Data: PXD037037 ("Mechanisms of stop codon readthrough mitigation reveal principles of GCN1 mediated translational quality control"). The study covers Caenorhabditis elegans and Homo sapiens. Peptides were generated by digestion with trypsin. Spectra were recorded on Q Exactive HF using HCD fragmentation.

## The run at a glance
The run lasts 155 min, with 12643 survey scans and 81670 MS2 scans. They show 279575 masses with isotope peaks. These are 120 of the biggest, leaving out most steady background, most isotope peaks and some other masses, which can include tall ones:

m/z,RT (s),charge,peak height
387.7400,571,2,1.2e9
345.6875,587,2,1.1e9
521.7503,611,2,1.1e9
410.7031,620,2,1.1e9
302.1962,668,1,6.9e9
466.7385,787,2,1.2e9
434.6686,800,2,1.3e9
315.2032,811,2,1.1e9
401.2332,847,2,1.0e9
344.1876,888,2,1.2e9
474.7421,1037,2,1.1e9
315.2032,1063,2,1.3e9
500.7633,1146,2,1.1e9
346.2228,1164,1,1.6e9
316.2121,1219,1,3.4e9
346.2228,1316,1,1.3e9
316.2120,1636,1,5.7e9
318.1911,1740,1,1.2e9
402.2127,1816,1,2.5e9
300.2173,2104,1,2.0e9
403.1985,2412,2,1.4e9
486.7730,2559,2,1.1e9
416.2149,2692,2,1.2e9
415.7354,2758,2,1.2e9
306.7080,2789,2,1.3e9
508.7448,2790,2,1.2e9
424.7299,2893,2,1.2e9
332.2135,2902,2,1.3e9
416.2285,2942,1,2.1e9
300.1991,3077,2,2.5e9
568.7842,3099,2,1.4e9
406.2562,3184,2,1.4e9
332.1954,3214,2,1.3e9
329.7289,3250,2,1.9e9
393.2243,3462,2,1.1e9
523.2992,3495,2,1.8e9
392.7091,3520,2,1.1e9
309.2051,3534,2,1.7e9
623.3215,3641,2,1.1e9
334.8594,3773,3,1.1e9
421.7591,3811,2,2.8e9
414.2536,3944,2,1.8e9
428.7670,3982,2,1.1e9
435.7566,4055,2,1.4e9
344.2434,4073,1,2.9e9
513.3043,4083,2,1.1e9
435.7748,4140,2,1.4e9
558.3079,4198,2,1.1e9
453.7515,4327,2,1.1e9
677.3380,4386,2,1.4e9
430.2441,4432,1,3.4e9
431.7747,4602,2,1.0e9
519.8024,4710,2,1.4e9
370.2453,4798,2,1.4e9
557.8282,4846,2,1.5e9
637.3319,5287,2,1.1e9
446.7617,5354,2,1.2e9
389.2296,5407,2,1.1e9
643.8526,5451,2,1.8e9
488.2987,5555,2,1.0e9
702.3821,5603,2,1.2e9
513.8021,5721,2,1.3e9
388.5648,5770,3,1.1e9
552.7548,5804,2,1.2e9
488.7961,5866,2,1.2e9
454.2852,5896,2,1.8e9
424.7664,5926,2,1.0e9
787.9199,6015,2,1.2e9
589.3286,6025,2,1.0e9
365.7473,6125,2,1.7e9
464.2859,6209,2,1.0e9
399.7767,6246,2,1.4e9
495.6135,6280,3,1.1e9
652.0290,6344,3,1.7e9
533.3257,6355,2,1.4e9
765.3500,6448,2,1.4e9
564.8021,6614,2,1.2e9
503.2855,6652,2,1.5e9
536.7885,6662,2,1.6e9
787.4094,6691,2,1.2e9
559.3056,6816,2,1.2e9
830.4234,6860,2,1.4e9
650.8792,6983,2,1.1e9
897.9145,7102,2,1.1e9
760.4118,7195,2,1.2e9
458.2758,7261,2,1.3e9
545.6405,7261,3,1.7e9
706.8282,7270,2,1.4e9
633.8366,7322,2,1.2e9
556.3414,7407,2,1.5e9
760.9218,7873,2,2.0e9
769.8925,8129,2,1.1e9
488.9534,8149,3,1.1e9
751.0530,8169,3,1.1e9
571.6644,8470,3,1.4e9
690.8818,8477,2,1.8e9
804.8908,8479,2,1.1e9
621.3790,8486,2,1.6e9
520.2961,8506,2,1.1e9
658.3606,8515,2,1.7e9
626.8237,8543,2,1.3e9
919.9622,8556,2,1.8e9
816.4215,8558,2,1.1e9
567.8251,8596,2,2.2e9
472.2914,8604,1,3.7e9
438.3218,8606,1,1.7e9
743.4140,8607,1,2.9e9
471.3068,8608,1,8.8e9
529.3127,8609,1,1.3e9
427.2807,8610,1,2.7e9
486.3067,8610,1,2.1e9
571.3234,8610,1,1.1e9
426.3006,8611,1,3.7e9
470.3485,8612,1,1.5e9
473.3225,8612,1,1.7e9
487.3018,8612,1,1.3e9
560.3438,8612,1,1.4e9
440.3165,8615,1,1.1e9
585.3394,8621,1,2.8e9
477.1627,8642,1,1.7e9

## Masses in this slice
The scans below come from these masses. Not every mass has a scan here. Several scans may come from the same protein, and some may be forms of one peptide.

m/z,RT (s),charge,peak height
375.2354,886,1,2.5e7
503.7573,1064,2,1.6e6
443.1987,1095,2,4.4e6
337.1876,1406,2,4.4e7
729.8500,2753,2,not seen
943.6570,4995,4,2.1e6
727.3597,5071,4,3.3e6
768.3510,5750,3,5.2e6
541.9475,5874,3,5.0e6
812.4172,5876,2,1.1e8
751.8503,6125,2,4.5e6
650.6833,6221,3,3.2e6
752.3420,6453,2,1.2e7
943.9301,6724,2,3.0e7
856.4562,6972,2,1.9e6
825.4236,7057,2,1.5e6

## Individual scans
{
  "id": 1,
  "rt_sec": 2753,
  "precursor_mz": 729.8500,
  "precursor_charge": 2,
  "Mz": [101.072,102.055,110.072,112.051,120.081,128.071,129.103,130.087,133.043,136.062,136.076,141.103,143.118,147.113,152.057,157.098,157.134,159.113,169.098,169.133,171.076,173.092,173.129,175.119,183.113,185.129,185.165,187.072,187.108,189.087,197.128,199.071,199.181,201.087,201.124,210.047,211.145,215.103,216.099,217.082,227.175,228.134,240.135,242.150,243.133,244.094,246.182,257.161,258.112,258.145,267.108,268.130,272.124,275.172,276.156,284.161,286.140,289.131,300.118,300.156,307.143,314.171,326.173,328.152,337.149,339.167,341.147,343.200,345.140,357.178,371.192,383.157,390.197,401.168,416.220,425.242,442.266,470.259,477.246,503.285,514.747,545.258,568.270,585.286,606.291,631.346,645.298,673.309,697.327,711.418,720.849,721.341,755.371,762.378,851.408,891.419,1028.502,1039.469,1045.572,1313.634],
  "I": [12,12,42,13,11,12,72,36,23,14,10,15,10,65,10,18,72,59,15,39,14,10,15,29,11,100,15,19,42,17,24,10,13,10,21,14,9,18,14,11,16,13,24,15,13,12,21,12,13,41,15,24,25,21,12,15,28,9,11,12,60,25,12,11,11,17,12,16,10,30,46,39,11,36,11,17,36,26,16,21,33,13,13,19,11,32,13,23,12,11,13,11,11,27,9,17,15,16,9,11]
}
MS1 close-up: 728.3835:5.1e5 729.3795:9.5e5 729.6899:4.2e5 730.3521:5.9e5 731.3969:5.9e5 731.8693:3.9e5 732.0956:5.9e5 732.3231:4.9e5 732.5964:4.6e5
Peptide: LSTEHEGVEGLC[Carbamidomethyl]K [high]
Interpreted peaks:
| m/z | ion |
|---|---|
| 129.103 | y1-H2O |
| 147.113 | y1 |
| 307.143 | y2 |
| 110.072 | imm(H) |
| 130.087 | y1-NH3 |
| 514.747 | y9^2+ |
| 286.140 | internal EGV |
| 762.378 | y7 |
| 268.130 | internal EGV-H2O |
| 673.309 | y12^2+ |
| 133.043 | imm(C(cam)) |
| 201.124 | b2 |
| 891.419 | y8 |
| 1039.469 | b10 |
| 477.246 | y4 |
| 284.161 | b3-H2O |
| 173.129 | a2 |
| 1028.502 | y9 |
| 720.849 | precursor-H2O^2+ |
| 568.270 | b5 |
| 102.055 | imm(E) |
| 300.156 | internal EGL |
| 697.327 | b6 |
| 606.291 | y5 |
| 183.113 | b2-H2O |
| 721.341 | precursor-NH3^2+ |
| 289.131 | y2-H2O |

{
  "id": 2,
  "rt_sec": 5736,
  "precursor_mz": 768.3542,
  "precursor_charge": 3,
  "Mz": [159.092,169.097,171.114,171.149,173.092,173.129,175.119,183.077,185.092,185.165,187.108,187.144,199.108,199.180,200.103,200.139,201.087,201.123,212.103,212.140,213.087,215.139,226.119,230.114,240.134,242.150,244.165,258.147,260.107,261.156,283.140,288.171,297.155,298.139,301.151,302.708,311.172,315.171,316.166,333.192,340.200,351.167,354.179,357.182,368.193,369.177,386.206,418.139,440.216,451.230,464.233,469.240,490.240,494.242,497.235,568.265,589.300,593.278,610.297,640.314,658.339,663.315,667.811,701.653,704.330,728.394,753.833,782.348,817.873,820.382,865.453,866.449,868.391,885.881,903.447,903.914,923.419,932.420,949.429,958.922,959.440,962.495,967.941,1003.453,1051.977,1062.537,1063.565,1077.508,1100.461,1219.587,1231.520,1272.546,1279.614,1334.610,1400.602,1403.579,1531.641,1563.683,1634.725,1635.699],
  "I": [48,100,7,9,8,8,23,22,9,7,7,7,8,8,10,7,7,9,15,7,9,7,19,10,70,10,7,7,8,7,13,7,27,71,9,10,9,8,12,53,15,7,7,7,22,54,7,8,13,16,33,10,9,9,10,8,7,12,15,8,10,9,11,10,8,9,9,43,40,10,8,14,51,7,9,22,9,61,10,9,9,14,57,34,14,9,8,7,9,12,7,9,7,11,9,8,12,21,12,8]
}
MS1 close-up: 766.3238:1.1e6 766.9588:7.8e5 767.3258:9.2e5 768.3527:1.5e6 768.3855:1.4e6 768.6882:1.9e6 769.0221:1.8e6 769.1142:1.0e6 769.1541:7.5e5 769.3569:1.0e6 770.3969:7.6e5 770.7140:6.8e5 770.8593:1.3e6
Peptide: [Acetyl]-SAPAAGATAGGDDAADRNVEMWK [high]
Interpreted peaks:
| m/z | ion |
|---|---|
| 169.097 | internal AP |
| 298.139 | b3 |
| 240.134 | internal APA |
| 932.420 | y18^2+ |
| 967.941 | y19^2+ |
| 369.177 | b4 |
| 333.192 | y2 |
| 868.391 | y16^2+ |
| 159.092 | imm(W) |
| 782.348 | y14^2+ |
| 817.873 | y15^2+ |
| 1003.453 | y20^2+ |
| 464.233 | y3 |
| 297.155 | internal PAAG |
| 903.914 | y17^2+ |
| 183.077 | b2-H2O |
| 368.193 | internal PAAGA |
| 1563.683 | y14 |
| 610.297 | y10^2+ |
| 212.103 | internal GAT-H2O |
| 962.495 | y7 |
| 1051.977 | y21^2+ |
| 440.216 | b5 |
| 593.278 | y4 |
| 316.166 | y2-NH3 |
| 1634.725 | y15 |
| 1219.587 | y10 |
| 1334.610 | y11 |
| 667.811 | y11^2+ |
| 701.653 | y21^3+ |
| 200.103 | internal AAG |
| 230.114 | internal GAT |
| 469.240 | a6 |
| 497.235 | b6 |
| 301.151 | internal AGAT |
| 958.922 | y19-H2O^2+ |
| 959.440 | y19-NH3^2+ |
| 753.833 | y13^2+ |
| 923.419 | y18-H2O^2+ |
| 311.172 | internal APAA |
| 173.092 | a2 |
| 568.265 | b7 |
| 1077.508 | y8 |
| 201.087 | b2 |
| 351.167 | b4-H2O |

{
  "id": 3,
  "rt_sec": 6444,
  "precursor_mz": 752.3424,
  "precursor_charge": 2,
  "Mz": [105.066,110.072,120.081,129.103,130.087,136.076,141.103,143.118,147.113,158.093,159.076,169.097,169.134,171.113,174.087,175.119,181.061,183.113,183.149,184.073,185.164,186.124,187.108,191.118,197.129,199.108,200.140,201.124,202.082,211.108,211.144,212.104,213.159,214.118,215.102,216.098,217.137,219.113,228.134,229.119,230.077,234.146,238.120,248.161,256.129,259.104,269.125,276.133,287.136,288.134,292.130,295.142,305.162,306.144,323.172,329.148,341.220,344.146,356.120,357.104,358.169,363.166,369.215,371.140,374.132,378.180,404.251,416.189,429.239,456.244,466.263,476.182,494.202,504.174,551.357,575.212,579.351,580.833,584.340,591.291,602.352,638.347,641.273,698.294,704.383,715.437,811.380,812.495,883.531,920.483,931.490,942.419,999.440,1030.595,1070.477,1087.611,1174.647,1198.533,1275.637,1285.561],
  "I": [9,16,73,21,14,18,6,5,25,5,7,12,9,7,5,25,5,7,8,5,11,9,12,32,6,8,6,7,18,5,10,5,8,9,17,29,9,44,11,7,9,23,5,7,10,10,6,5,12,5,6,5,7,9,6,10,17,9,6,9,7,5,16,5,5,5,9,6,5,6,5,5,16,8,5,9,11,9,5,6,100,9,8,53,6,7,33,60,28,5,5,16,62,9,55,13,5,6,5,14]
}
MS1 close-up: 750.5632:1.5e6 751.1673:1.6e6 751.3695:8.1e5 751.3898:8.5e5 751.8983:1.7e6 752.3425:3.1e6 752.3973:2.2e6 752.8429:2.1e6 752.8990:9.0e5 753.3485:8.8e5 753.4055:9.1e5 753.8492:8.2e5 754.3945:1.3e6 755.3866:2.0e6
Peptide: unknown

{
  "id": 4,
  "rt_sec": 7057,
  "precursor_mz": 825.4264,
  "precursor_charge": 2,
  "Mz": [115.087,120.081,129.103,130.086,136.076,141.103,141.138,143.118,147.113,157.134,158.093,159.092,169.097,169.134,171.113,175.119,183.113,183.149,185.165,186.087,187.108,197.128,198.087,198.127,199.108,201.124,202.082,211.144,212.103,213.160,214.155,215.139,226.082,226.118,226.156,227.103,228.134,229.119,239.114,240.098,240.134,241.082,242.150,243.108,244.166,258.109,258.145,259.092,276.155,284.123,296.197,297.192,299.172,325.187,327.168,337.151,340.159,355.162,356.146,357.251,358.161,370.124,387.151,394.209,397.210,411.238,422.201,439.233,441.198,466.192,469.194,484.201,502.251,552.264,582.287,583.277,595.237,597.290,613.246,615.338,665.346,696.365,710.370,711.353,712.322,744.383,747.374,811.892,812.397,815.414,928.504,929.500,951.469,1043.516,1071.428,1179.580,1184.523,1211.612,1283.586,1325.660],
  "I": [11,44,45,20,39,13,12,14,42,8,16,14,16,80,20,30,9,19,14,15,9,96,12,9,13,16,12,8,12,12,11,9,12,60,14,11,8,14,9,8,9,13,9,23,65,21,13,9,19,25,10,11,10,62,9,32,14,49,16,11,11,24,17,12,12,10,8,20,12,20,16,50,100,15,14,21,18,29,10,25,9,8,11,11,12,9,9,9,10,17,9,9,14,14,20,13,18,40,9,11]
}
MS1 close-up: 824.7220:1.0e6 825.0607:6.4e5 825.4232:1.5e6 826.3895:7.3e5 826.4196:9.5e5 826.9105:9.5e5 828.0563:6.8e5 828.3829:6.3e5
Peptide: [Delta:H(2)C(2)]-VAQNPADLAELPEEK [fairly high]
Interpreted peaks:
| m/z | ion |
|---|---|
| 502.251 | y4 |
| 197.128 | b2 |
| 169.134 | a2 |
| 325.187 | b3 |
| 129.103 | y1-H2O |
| 147.113 | y1 |
| 1211.612 | y11 |
| 597.290 | internal PADLAE |
| 284.123 | internal PAD |
| 615.338 | y5 |
| 439.233 | b4 |
| 130.086 | y1-NH3 |
| 276.155 | y2 |
| 815.414 | y7 |
| 356.146 | internal PEE |
| 340.159 | internal QNP |
| 1043.516 | y9 |
| 258.145 | y2-H2O |
| 397.210 | internal PADL |
| 297.192 | a3 |
| 1325.660 | y12 |
| 411.238 | a4 |
| 929.500 | y8 iso1 |
| 928.504 | y8 |
| 744.383 | y6 |
| 422.201 | b4-NH3 |

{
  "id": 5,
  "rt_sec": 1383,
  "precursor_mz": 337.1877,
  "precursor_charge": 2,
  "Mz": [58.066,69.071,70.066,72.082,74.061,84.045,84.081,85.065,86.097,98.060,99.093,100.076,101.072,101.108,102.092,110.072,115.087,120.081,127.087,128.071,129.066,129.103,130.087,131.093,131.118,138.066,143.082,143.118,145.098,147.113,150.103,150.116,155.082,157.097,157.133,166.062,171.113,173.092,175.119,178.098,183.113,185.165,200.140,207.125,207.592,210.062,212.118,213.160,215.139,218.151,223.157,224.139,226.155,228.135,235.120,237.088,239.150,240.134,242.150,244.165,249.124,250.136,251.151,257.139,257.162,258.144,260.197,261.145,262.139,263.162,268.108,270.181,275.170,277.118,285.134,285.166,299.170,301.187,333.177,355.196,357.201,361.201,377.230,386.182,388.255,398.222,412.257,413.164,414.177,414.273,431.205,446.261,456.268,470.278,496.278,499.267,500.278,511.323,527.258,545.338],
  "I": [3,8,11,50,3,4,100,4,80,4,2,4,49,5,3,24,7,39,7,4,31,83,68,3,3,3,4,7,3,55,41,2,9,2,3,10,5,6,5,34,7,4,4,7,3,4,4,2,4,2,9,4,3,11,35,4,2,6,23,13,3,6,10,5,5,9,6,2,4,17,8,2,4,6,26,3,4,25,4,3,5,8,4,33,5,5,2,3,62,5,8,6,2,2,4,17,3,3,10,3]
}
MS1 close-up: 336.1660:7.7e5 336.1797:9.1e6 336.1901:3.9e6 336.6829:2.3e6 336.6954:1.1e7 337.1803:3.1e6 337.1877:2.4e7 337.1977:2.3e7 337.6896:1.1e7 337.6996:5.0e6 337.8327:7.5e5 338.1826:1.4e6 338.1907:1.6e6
Peptide: no confident match

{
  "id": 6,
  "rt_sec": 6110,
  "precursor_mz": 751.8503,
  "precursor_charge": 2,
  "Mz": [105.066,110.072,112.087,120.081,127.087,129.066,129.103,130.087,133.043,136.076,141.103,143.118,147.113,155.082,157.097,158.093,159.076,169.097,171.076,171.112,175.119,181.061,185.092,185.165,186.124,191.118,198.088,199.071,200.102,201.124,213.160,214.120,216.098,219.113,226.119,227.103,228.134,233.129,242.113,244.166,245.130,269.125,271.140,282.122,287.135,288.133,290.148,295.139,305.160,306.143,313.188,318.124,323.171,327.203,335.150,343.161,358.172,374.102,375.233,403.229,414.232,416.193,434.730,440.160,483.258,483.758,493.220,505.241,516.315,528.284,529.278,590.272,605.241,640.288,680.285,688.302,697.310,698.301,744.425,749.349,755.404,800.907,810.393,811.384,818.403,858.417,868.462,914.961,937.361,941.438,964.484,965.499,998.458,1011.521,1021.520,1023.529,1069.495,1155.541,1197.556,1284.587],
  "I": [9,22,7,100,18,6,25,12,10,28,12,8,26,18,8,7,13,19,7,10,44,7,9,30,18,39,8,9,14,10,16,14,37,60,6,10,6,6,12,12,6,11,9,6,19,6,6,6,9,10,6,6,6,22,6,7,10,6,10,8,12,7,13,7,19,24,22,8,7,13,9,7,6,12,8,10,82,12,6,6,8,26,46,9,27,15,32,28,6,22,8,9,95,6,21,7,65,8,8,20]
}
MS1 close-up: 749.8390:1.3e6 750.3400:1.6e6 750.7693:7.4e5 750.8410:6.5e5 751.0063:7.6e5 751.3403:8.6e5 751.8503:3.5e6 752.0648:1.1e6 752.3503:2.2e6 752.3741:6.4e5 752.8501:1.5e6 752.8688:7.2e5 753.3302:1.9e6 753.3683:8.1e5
Peptide: FASQAGMIGFGTC[Carbamidomethyl]R [high]
Interpreted peaks:
| m/z | ion |
|---|---|
| 120.081 | imm(F) |
| 998.458 | y9 |
| 697.310 | y6 |
| 1069.495 | y10 |
| 219.113 | b2 |
| 810.393 | y7 |
| 175.119 | y1 |
| 191.118 | a2 |
| 216.098 | internal SQ |
| 493.220 | y4 |
| 941.438 | y8 |
| 1284.587 | y12 |
| 287.135 | internal ASQ |
| 200.102 | internal QA |
| 159.076 | internal AS |
| 640.288 | y5 |
| 269.125 | internal ASQ-H2O |
| 133.043 | imm(C(cam)) |
| 306.143 | b3 |
| 171.112 | internal IG |
| 358.172 | internal ASQA |
| 1197.556 | y11 |
| 198.088 | internal SQ-H2O |
| 143.118 | internal IG-CO |
| 505.241 | b5 |
| 680.285 | y6-NH3 |
| 416.193 | b4-H2O |
| 158.093 | y1-NH3 |
| 112.087 | imm(R-NH3) |
| 590.272 | y11-H2O^2+ |
| 129.066 | internal AG |
| 288.133 | b3-H2O |
| 318.124 | y2-NH3 |
| 245.130 | internal MI |
| 335.150 | y2 |

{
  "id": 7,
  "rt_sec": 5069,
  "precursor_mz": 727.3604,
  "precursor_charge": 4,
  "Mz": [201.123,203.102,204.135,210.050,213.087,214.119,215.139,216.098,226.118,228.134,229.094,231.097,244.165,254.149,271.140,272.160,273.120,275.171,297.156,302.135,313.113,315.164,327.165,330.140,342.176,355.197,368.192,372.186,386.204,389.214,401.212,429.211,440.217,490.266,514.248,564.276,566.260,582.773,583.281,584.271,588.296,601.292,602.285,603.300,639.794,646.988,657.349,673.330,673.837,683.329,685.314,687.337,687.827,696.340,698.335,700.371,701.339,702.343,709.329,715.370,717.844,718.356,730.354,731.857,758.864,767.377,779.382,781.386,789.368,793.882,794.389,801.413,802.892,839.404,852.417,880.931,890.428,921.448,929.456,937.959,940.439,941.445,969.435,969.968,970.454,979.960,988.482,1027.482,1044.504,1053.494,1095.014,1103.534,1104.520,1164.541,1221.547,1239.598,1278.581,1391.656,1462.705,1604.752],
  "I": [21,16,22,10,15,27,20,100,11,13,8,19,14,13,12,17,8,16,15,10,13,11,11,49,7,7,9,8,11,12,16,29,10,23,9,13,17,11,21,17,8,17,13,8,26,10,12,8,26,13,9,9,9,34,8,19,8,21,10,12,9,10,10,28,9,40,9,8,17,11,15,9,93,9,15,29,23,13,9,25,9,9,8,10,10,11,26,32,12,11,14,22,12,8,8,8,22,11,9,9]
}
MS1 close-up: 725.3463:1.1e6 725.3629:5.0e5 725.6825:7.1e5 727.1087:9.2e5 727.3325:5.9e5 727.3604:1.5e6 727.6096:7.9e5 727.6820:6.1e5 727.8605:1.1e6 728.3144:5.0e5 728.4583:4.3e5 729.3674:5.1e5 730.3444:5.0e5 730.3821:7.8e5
Peptide: SQNVTAVTETNGVAAALGGHHTSPDTNAGK picked at isotope +1 [high]
Interpreted peaks:
| m/z | ion |
|---|---|
| 216.098 | b2 |
| 802.892 | y17^2+ |
| 330.140 | b3 |
| 767.377 | y16^2+ |
| 696.340 | y14^2+ |
| 1027.482 | y10 |
| 880.931 | y19^2+ |
| 429.211 | b4 |
| 731.857 | y15^2+ |
| 214.119 | internal NV |
| 639.794 | y13^2+ |
| 988.482 | y21^2+ |
| 937.959 | y20^2+ |
| 490.266 | y5 |
| 890.428 | y9 |
| 1103.534 | y23^2+ |
| 204.135 | y2 |
| 1278.581 | y13 |
| 702.343 | y7 |
| 583.281 | b6-H2O |
| 201.123 | internal VT |
| 700.371 | b7 |
| 231.097 | internal TE |
| 272.160 | internal VTA |
| 601.292 | b6 |
| 789.368 | y8 |
| 584.271 | b6-NH3 |
| 401.212 | a4 |
| 275.171 | y3 |
| 203.102 | internal TE-CO |
| 852.417 | y18^2+ |
| 213.087 | internal PD |
| 297.156 | internal NVT-H2O |
| 794.389 | y17-NH3^2+ |
| 1095.014 | y23-NH3^2+ |
| 254.149 | internal VTA-H2O |
| 313.113 | b3-NH3 |
| 602.285 | y12-H2O^2+ |
| 228.134 | internal GVA |
| 683.329 | b7-NH3 |
| 271.140 | internal NGV |
| 389.214 | y4 |
| 1044.504 | y22-NH3^2+ |
| 793.882 | y17-H2O^2+ |
| 582.773 | y11^2+ |
| 1391.656 | y14 |
| 979.960 | y21-NH3^2+ |
| 386.204 | internal NVTA |
| 315.164 | internal NVT |
| 1604.752 | y17 |
| 758.864 | y16-NH3^2+ |
| 685.314 | y7-NH3 |
| 687.827 | y14-NH3^2+ |
| 687.337 | y14-H2O^2+ |
| 514.248 | y10^2+ |
| 1462.705 | y15 |
| 929.456 | y20-NH3^2+ |
| 801.413 | b8 |
| 372.186 | y4-NH3 |
| 1221.547 | y12 |
| 673.330 | y28^4+ |
| 273.120 | internal TNG |
| 1164.541 | y11 |
| 342.176 | internal QNV |

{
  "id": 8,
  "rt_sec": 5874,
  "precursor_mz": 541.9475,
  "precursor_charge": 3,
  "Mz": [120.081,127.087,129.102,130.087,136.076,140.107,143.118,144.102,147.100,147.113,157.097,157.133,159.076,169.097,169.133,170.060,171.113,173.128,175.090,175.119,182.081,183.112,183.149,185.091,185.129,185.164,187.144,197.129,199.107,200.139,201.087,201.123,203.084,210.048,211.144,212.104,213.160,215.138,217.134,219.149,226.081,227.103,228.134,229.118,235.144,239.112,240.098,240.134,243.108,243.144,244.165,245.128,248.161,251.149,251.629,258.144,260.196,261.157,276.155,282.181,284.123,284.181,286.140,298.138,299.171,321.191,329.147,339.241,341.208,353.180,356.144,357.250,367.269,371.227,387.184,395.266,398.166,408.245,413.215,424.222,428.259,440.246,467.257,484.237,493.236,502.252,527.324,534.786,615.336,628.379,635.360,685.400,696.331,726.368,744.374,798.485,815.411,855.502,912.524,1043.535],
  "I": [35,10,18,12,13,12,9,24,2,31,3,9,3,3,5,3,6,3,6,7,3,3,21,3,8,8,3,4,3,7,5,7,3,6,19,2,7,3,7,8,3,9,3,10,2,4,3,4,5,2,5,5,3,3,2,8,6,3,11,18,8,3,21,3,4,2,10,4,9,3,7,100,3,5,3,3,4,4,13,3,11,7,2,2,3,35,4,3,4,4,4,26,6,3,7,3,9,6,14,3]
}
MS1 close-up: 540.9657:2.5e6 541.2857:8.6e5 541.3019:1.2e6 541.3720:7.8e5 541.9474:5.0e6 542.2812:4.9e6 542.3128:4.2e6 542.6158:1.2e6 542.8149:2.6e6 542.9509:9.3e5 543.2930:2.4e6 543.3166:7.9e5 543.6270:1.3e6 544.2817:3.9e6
Relative to scan 4, this peptide measures about 26.02 Da lighter. The peaks in common include scan 4's y1, y2, y4, y5, y6, y7 and y9. Shifted by that mass: scan 4's b2 to 171.113, b3 to 299.171, b4 to 413.215.
Peptide: VAQNPADLAELPEEK [high]
Interpreted peaks:
| m/z | ion |
|---|---|
| 502.252 | y4 |
| 147.113 | y1 |
| 129.102 | y1-H2O |
| 413.215 | b4 |
| 130.087 | y1-NH3 |
| 276.155 | y2 |
| 143.118 | a2 |
| 815.411 | y7 |
| 284.123 | internal PAD |
| 258.144 | y2-H2O |
| 356.144 | internal PEE |
| 744.374 | y6 |
| 171.113 | b2 |
| 696.331 | b7 |
| 615.336 | y5 |
| 299.171 | b3 |
| 398.166 | internal NPAD |
| 493.236 | b5-NH3 |
| 1043.535 | y9 |
| 726.368 | y6-H2O |
| 387.184 | y3-H2O |
| 484.237 | y4-H2O |
| 251.629 | y4^2+ |

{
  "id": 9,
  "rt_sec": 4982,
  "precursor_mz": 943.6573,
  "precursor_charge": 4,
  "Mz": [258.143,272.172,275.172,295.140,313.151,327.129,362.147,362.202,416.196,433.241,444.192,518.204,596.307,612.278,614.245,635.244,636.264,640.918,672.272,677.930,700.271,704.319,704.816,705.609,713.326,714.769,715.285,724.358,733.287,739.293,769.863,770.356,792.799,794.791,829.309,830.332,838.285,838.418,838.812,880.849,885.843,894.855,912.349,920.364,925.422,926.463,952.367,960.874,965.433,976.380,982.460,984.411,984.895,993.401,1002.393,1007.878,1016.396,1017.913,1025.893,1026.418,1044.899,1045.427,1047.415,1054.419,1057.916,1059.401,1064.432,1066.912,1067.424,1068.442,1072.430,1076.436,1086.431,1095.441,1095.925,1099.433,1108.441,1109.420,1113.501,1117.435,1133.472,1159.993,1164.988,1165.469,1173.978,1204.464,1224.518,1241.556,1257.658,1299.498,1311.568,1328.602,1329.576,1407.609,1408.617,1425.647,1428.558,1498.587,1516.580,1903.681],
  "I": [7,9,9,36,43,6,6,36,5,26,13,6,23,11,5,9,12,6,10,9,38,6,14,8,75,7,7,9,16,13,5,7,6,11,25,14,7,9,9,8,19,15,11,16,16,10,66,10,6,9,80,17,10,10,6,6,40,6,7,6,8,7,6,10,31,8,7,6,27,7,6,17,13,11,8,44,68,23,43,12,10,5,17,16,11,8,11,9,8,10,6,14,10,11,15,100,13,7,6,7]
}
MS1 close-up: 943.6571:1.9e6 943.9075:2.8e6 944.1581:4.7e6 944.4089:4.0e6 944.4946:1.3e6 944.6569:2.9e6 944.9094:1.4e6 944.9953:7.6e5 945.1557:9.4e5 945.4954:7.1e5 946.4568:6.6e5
Peptide: M[Oxidation]VDSNHPDYSHEC[Carbamidomethyl]SIDQTTIPSQMGSNQYASQK [high]
Interpreted peaks:
| m/z | ion |
|---|---|
| 1425.647 | y13 |
| 982.460 | y9 |
| 713.326 | y13^2+ |
| 1108.441 | b19-H2O^2+ |
| 952.367 | b16^2+ |
| 313.151 | internal PSQ |
| 1113.501 | y10 |
| 1016.396 | b17^2+ |
| 700.271 | b6 |
| 295.140 | internal PSQ-H2O |
| 362.202 | y3 |
| 1057.916 | b18-H2O^2+ |
| 433.241 | y4 |
| 829.309 | b14-H2O^2+ |
| 596.307 | y5 |
| 885.843 | b15-H2O^2+ |
| 1164.988 | b20-H2O^2+ |
| 1165.469 | b20-NH3^2+ |
| 925.422 | y8 |
| 1408.617 | y13-NH3 |
| 894.855 | b15^2+ |
| 1328.602 | y12 |
| 704.816 | y13-NH3^2+ |
| 1428.558 | b12 |
| 444.192 | internal PSQM |
| 1117.435 | b19^2+ |
| 612.278 | y11-H2O^2+ |
| 1224.518 | y11-NH3 |
| 794.791 | b13^2+ |
| 1173.978 | b20^2+ |
| 912.349 | b8 |
| 1407.609 | y13-H2O |
| 672.272 | a6 |
| 1299.498 | b11 |
| 635.244 | b16^3+ |
| 724.358 | y6 |
| 838.418 | y7 |
| 275.172 | y2 |
| 1241.556 | y11 |
| 677.930 | b17^3+ |
| 714.769 | b12^2+ |
| 258.143 | y2-NH3 |
| 965.433 | y9-NH3 |
| 1311.568 | y12-NH3 |
| 704.319 | y13-H2O^2+ |
| 1066.912 | b18^2+ |
| 1007.878 | b17-NH3^2+ |
| 769.863 | y14^2+ |

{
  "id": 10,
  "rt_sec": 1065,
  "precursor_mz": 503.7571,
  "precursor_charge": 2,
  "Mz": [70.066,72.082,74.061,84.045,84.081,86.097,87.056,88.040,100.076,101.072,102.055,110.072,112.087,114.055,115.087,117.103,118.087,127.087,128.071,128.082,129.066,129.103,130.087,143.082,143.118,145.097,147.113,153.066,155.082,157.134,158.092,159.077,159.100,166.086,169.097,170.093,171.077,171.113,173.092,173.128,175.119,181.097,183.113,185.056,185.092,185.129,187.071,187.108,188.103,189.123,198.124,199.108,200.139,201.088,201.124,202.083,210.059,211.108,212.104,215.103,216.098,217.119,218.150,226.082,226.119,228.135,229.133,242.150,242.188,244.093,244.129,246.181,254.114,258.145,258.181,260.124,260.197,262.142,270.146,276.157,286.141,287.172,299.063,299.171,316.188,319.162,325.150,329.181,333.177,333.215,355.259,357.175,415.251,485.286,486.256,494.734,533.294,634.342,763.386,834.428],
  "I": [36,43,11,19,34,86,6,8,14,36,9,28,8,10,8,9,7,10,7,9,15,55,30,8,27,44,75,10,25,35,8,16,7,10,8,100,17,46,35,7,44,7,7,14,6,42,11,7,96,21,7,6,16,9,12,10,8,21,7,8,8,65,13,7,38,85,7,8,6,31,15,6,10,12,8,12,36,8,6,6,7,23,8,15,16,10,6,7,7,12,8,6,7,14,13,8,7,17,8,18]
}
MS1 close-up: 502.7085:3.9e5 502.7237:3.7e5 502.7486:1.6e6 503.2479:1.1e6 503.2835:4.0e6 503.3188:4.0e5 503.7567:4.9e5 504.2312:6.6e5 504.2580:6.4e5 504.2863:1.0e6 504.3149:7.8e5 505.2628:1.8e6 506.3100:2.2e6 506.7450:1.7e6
Peptide: ATAETAESVK [high]
Interpreted peaks:
| m/z | ion |
|---|---|
| 147.113 | y1 |
| 129.103 | y1-H2O |
| 145.097 | a2 |
| 72.082 | imm(V) |
| 226.119 | b3-H2O |
| 173.092 | b2 |
| 84.081 | imm(K-NH3) |
| 130.087 | y1-NH3 |
| 155.082 | b2-H2O |
| 84.045 | imm(E-H2O) |
| 834.428 | y8 |
| 634.342 | y6 |
| 316.188 | y3-NH3 |
| 244.129 | b3 |
| 333.215 | y3 |
| 258.145 | y5-H2O^2+ |
| 74.061 | imm(T) |
| 102.055 | imm(E) |
| 763.386 | y7 |
| 533.294 | y5 |
| 246.181 | y2 |

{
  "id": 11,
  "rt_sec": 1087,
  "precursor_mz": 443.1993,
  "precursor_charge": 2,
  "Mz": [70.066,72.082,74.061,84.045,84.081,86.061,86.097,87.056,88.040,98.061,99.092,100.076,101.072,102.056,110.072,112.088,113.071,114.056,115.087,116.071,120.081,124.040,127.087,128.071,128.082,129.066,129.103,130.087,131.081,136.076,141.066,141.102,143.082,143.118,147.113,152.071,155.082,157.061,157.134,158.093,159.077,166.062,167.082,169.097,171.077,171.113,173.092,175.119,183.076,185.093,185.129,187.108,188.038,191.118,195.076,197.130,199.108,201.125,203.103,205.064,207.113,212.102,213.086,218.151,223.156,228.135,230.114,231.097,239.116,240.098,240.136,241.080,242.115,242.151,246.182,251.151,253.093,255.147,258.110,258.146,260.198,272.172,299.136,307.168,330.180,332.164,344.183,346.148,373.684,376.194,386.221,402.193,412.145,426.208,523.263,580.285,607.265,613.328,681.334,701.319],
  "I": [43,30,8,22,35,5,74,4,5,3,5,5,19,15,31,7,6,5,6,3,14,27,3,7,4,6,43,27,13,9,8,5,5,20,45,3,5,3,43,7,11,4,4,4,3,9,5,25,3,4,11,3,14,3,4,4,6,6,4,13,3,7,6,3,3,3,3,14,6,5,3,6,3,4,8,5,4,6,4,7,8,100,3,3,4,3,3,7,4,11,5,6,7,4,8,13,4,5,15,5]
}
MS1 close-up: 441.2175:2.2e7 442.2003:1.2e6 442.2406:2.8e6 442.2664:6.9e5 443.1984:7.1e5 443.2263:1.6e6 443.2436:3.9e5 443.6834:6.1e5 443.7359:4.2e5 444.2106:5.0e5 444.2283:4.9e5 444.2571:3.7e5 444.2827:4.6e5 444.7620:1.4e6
Peptide: GM[Oxidation]TGFGSGR [fairly high]
Interpreted peaks:
| m/z | ion |
|---|---|
| 175.119 | y1 |
| 681.334 | y7 |
| 120.081 | imm(F) |
| 580.285 | y6 |
| 205.064 | b2 |
| 376.194 | y4 |
| 141.066 | b2-CH4SO |
| 74.061 | imm(T) |
| 523.263 | y5 |
| 158.093 | y1-NH3 |
| 112.088 | imm(R-NH3) |
| 299.136 | b4-CH4SO |
| 332.164 | y7-H2O^2+ |
| 242.115 | b3-CH4SO |

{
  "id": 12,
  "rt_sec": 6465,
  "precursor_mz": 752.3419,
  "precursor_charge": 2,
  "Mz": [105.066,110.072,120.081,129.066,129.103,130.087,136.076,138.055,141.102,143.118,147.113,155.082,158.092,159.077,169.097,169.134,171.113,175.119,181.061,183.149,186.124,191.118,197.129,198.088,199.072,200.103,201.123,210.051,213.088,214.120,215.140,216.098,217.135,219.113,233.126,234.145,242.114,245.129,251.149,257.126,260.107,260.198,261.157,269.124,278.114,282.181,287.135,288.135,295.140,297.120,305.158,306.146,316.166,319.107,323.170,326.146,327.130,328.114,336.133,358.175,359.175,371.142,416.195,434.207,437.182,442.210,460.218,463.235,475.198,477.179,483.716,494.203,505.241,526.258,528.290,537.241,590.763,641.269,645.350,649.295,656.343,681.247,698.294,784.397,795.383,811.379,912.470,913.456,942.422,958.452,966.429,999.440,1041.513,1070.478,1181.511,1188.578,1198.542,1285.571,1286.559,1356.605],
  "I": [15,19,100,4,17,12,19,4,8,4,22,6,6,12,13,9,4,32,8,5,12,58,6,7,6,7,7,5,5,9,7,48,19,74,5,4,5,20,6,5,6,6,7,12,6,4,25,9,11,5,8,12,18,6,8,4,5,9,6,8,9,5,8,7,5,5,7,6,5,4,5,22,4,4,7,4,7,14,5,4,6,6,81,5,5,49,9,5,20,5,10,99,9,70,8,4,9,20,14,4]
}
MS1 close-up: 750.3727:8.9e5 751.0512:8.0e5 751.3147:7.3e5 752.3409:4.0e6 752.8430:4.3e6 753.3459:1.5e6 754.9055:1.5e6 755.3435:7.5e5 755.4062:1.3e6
Peptide: unidentified

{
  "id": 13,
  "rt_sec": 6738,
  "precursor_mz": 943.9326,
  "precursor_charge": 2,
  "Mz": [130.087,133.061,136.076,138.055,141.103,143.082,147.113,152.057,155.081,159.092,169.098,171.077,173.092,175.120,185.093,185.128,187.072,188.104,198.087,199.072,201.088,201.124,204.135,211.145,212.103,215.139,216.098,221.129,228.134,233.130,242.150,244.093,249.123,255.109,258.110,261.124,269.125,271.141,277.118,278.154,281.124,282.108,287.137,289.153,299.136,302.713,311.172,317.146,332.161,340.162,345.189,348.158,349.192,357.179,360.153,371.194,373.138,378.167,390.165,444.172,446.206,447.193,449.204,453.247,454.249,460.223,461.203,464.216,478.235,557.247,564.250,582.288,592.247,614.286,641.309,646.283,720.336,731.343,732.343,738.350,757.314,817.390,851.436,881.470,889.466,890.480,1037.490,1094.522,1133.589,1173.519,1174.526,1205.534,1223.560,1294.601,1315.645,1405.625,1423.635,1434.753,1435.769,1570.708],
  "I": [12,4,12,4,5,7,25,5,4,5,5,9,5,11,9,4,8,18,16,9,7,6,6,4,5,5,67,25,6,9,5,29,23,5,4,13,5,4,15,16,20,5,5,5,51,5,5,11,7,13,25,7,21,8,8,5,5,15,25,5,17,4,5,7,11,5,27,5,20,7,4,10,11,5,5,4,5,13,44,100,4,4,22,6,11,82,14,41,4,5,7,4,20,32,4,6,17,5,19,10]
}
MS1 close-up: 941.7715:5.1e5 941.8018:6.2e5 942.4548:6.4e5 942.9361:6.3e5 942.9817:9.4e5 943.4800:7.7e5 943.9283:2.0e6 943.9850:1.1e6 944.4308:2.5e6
Peptide: NTTFEAEGGELPYEAMK [high]
Interpreted peaks:
| m/z | ion |
|---|---|
| 738.350 | y6 |
| 216.098 | b2 |
| 299.136 | b3-H2O |
| 1094.522 | y10 |
| 1294.601 | y12 |
| 244.093 | internal EGG |
| 461.203 | y4-NH3 |
| 147.113 | y1 |
| 221.129 | internal TF-CO |
| 390.165 | internal PYE |
| 249.123 | internal TF |
| 851.436 | y7 |
| 349.192 | y3 |
| 478.235 | y4 |
| 1223.560 | y11 |
| 188.104 | a2 |
| 446.206 | b4-H2O |
| 1423.635 | y13 |
| 198.087 | b2-H2O |
| 278.154 | y2 |
| 277.118 | internal FE |
| 378.167 | internal TFE |
| 1037.490 | y9 |
| 261.124 | y2-NH3 |
| 136.076 | imm(Y) |
| 130.087 | y1-NH3 |
| 592.247 | internal PYEAM |
| 317.146 | b3 |
| 1570.708 | y14 |
| 199.072 | b2-NH3 |
| 187.072 | internal EG |
| 357.179 | internal GGEL |
| 360.153 | internal TFE-H2O |
| 201.088 | internal EA |
| 348.158 | internal FEA |
| 332.161 | y3-NH3 |
| 1405.625 | y13-H2O |
| 449.204 | internal TFEA |
| 720.336 | y6-H2O |
| 460.223 | y4-H2O |
| 173.092 | internal EA-CO |
| 464.216 | b4 |
| 373.138 | internal EGGE |
| 289.153 | a3 |
| 258.110 | internal AEG |
| 447.193 | b4-NH3 |
| 646.283 | b6-H2O |
| 211.145 | internal LP |

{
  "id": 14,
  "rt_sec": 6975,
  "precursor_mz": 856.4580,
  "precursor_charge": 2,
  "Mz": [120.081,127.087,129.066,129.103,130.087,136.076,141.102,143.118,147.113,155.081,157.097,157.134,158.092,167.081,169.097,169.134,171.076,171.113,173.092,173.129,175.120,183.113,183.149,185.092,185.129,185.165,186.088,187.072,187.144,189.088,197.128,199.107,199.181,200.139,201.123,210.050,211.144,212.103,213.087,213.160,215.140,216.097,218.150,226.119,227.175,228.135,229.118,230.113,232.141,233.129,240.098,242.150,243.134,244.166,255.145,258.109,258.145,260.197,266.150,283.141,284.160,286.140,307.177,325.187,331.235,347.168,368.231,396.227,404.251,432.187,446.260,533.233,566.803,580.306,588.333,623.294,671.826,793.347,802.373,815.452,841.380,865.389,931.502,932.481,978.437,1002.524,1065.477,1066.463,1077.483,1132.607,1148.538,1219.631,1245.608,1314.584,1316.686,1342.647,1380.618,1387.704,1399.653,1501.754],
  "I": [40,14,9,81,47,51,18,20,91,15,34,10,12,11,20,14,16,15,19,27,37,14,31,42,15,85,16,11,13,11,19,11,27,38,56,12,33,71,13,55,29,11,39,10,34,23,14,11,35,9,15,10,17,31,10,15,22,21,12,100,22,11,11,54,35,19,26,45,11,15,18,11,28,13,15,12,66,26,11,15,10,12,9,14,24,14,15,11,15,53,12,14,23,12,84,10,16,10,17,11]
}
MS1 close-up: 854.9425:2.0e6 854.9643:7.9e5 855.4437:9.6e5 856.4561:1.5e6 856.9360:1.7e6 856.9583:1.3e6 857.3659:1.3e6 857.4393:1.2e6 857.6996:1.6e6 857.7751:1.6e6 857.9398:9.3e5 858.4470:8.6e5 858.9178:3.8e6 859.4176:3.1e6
Peptide: LPNAPSPGYNIEQLAK [high]
Interpreted peaks:
| m/z | ion |
|---|---|
| 283.141 | internal PNA |
| 147.113 | y1 |
| 1316.686 | y12 |
| 129.103 | y1-H2O |
| 201.123 | y2-NH3 |
| 325.187 | b3 |
| 1132.607 | y10 |
| 136.076 | imm(Y) |
| 130.087 | y1-NH3 |
| 396.227 | b4 |
| 218.150 | y2 |
| 200.139 | y2-H2O |
| 331.235 | y3 |
| 211.144 | b2 |
| 183.149 | a2 |
| 566.803 | y10^2+ |
| 368.231 | a4 |
| 432.187 | internal PGYN |
| 588.333 | y5 |
| 815.452 | y7 |
| 1219.631 | y11 |
| 580.306 | b6 |
| 307.177 | b3-H2O |
| 1501.754 | y14 |
| 1387.704 | y13 |

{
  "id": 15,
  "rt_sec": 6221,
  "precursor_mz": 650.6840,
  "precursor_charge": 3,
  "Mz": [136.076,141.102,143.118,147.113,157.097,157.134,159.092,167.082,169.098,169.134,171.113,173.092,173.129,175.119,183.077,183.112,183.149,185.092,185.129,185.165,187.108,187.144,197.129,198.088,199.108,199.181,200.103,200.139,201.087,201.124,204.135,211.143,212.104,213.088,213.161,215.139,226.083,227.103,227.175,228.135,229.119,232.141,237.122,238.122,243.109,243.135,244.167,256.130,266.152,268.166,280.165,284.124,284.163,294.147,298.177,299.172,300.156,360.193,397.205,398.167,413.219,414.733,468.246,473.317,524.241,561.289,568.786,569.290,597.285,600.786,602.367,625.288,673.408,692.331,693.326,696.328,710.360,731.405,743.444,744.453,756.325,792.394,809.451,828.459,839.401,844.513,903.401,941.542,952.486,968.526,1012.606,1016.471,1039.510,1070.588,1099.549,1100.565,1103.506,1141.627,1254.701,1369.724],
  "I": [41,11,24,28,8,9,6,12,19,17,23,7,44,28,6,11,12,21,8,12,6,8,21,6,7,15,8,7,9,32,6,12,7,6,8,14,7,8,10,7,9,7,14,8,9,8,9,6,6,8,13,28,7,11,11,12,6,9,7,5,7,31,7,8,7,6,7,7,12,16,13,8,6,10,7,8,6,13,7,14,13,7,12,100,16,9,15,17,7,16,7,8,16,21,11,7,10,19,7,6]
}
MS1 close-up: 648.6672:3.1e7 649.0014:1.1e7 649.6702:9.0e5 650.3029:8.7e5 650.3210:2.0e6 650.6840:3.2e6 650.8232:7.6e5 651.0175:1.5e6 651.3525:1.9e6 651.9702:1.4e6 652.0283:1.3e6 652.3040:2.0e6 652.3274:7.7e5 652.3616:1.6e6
Against scan 8, this peptide measures about 326.21 Da heavier. Shared peaks include scan 8's b2, b3, b4 and b7. Moved by the same mass, divided by the ion's charge: that scan's y1 to 473.317 (y3 here), y2 to 602.367 (y4 here), y4 to 828.459 (y6 here), y4^2+ to 414.733 (y6^2+ here), y5 to 941.542 (y7 here).
Peptide: VAQNPADLAELPEEK[Carbamidomethyl]IR [medium]
Interpreted peaks:
| m/z | ion |
|---|---|
| 828.459 | y6 |
| 414.733 | y6^2+ |
| 284.124 | internal PAD |
| 175.119 | y1 |
| 143.118 | a2 |
| 171.113 | b2 |
| 1070.588 | y8 |
| 1141.627 | y9 |
| 941.542 | y7 |
| 602.367 | y4 |
| 731.405 | y5 |
| 597.285 | internal PADLAE |
| 299.172 | b3 |
| 473.317 | y3 |
| 696.328 | b7 |
| 468.246 | internal PADLA |
| 397.205 | internal PADL |
| 792.394 | b8-NH3 |
| 1254.701 | y10 |
| 413.219 | b4 |
| 1369.724 | y11 |
| 300.156 | internal ADL |
| 398.167 | internal NPAD |

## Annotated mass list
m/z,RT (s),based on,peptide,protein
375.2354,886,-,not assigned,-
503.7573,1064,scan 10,ATAETAESVK,mca-1
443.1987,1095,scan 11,GM[Oxidation]TGFGSGR,unc-87
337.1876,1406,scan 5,not assigned,-
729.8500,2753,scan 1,LSTEHEGVEGLC[Carbamidomethyl]K,mca-1
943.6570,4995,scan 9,M[Oxidation]VDSNHPDYSHEC[Carbamidomethyl]SIDQTTIPSQMGSNQYASQK,unc-87
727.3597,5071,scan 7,SQNVTAVTETNGVAAALGGHHTSPDTNAGK picked at isotope +1,mca-1
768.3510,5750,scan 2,[Acetyl]-SAPAAGATAGGDDAADRNVEMWK,erfa-1
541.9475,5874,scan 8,VAQNPADLAELPEEK,unc-87
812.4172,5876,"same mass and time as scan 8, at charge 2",VAQNPADLAELPEEK,unc-87
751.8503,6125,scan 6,FASQAGMIGFGTC[Carbamidomethyl]R,unc-87
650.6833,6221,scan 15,VAQNPADLAELPEEK[Carbamidomethyl]IR (uncertain),"unc-87, if the peptide is right"
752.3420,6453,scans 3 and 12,not assigned,-
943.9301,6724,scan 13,NTTFEAEGGELPYEAMK,unc-87
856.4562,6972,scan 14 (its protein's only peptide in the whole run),LPNAPSPGYNIEQLAK,N(6)-L-threonylcarbamoyladenine synthase (Q9BL28) (rests on one peptide)
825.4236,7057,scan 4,[Delta:H(2)C(2)]-VAQNPADLAELPEEK,unc-87

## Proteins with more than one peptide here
- Scans 1, 7 and 10: 3 peptides of Plasma membrane calcium-transporting ATPase mca-1 (mca-1, G5EFR6). These scans cover residues 4-33, 62-74 and 1191-1200 of its 1252 residues.
- Scans 4, 6, 8, 9, 11 and 13: 5 peptides of Protein unc-87 (unc-87, P37806). These scans cover residues 299-307, 316-330, 412-444 and 481-511 of its 565 residues. Scan 15 may belong here too.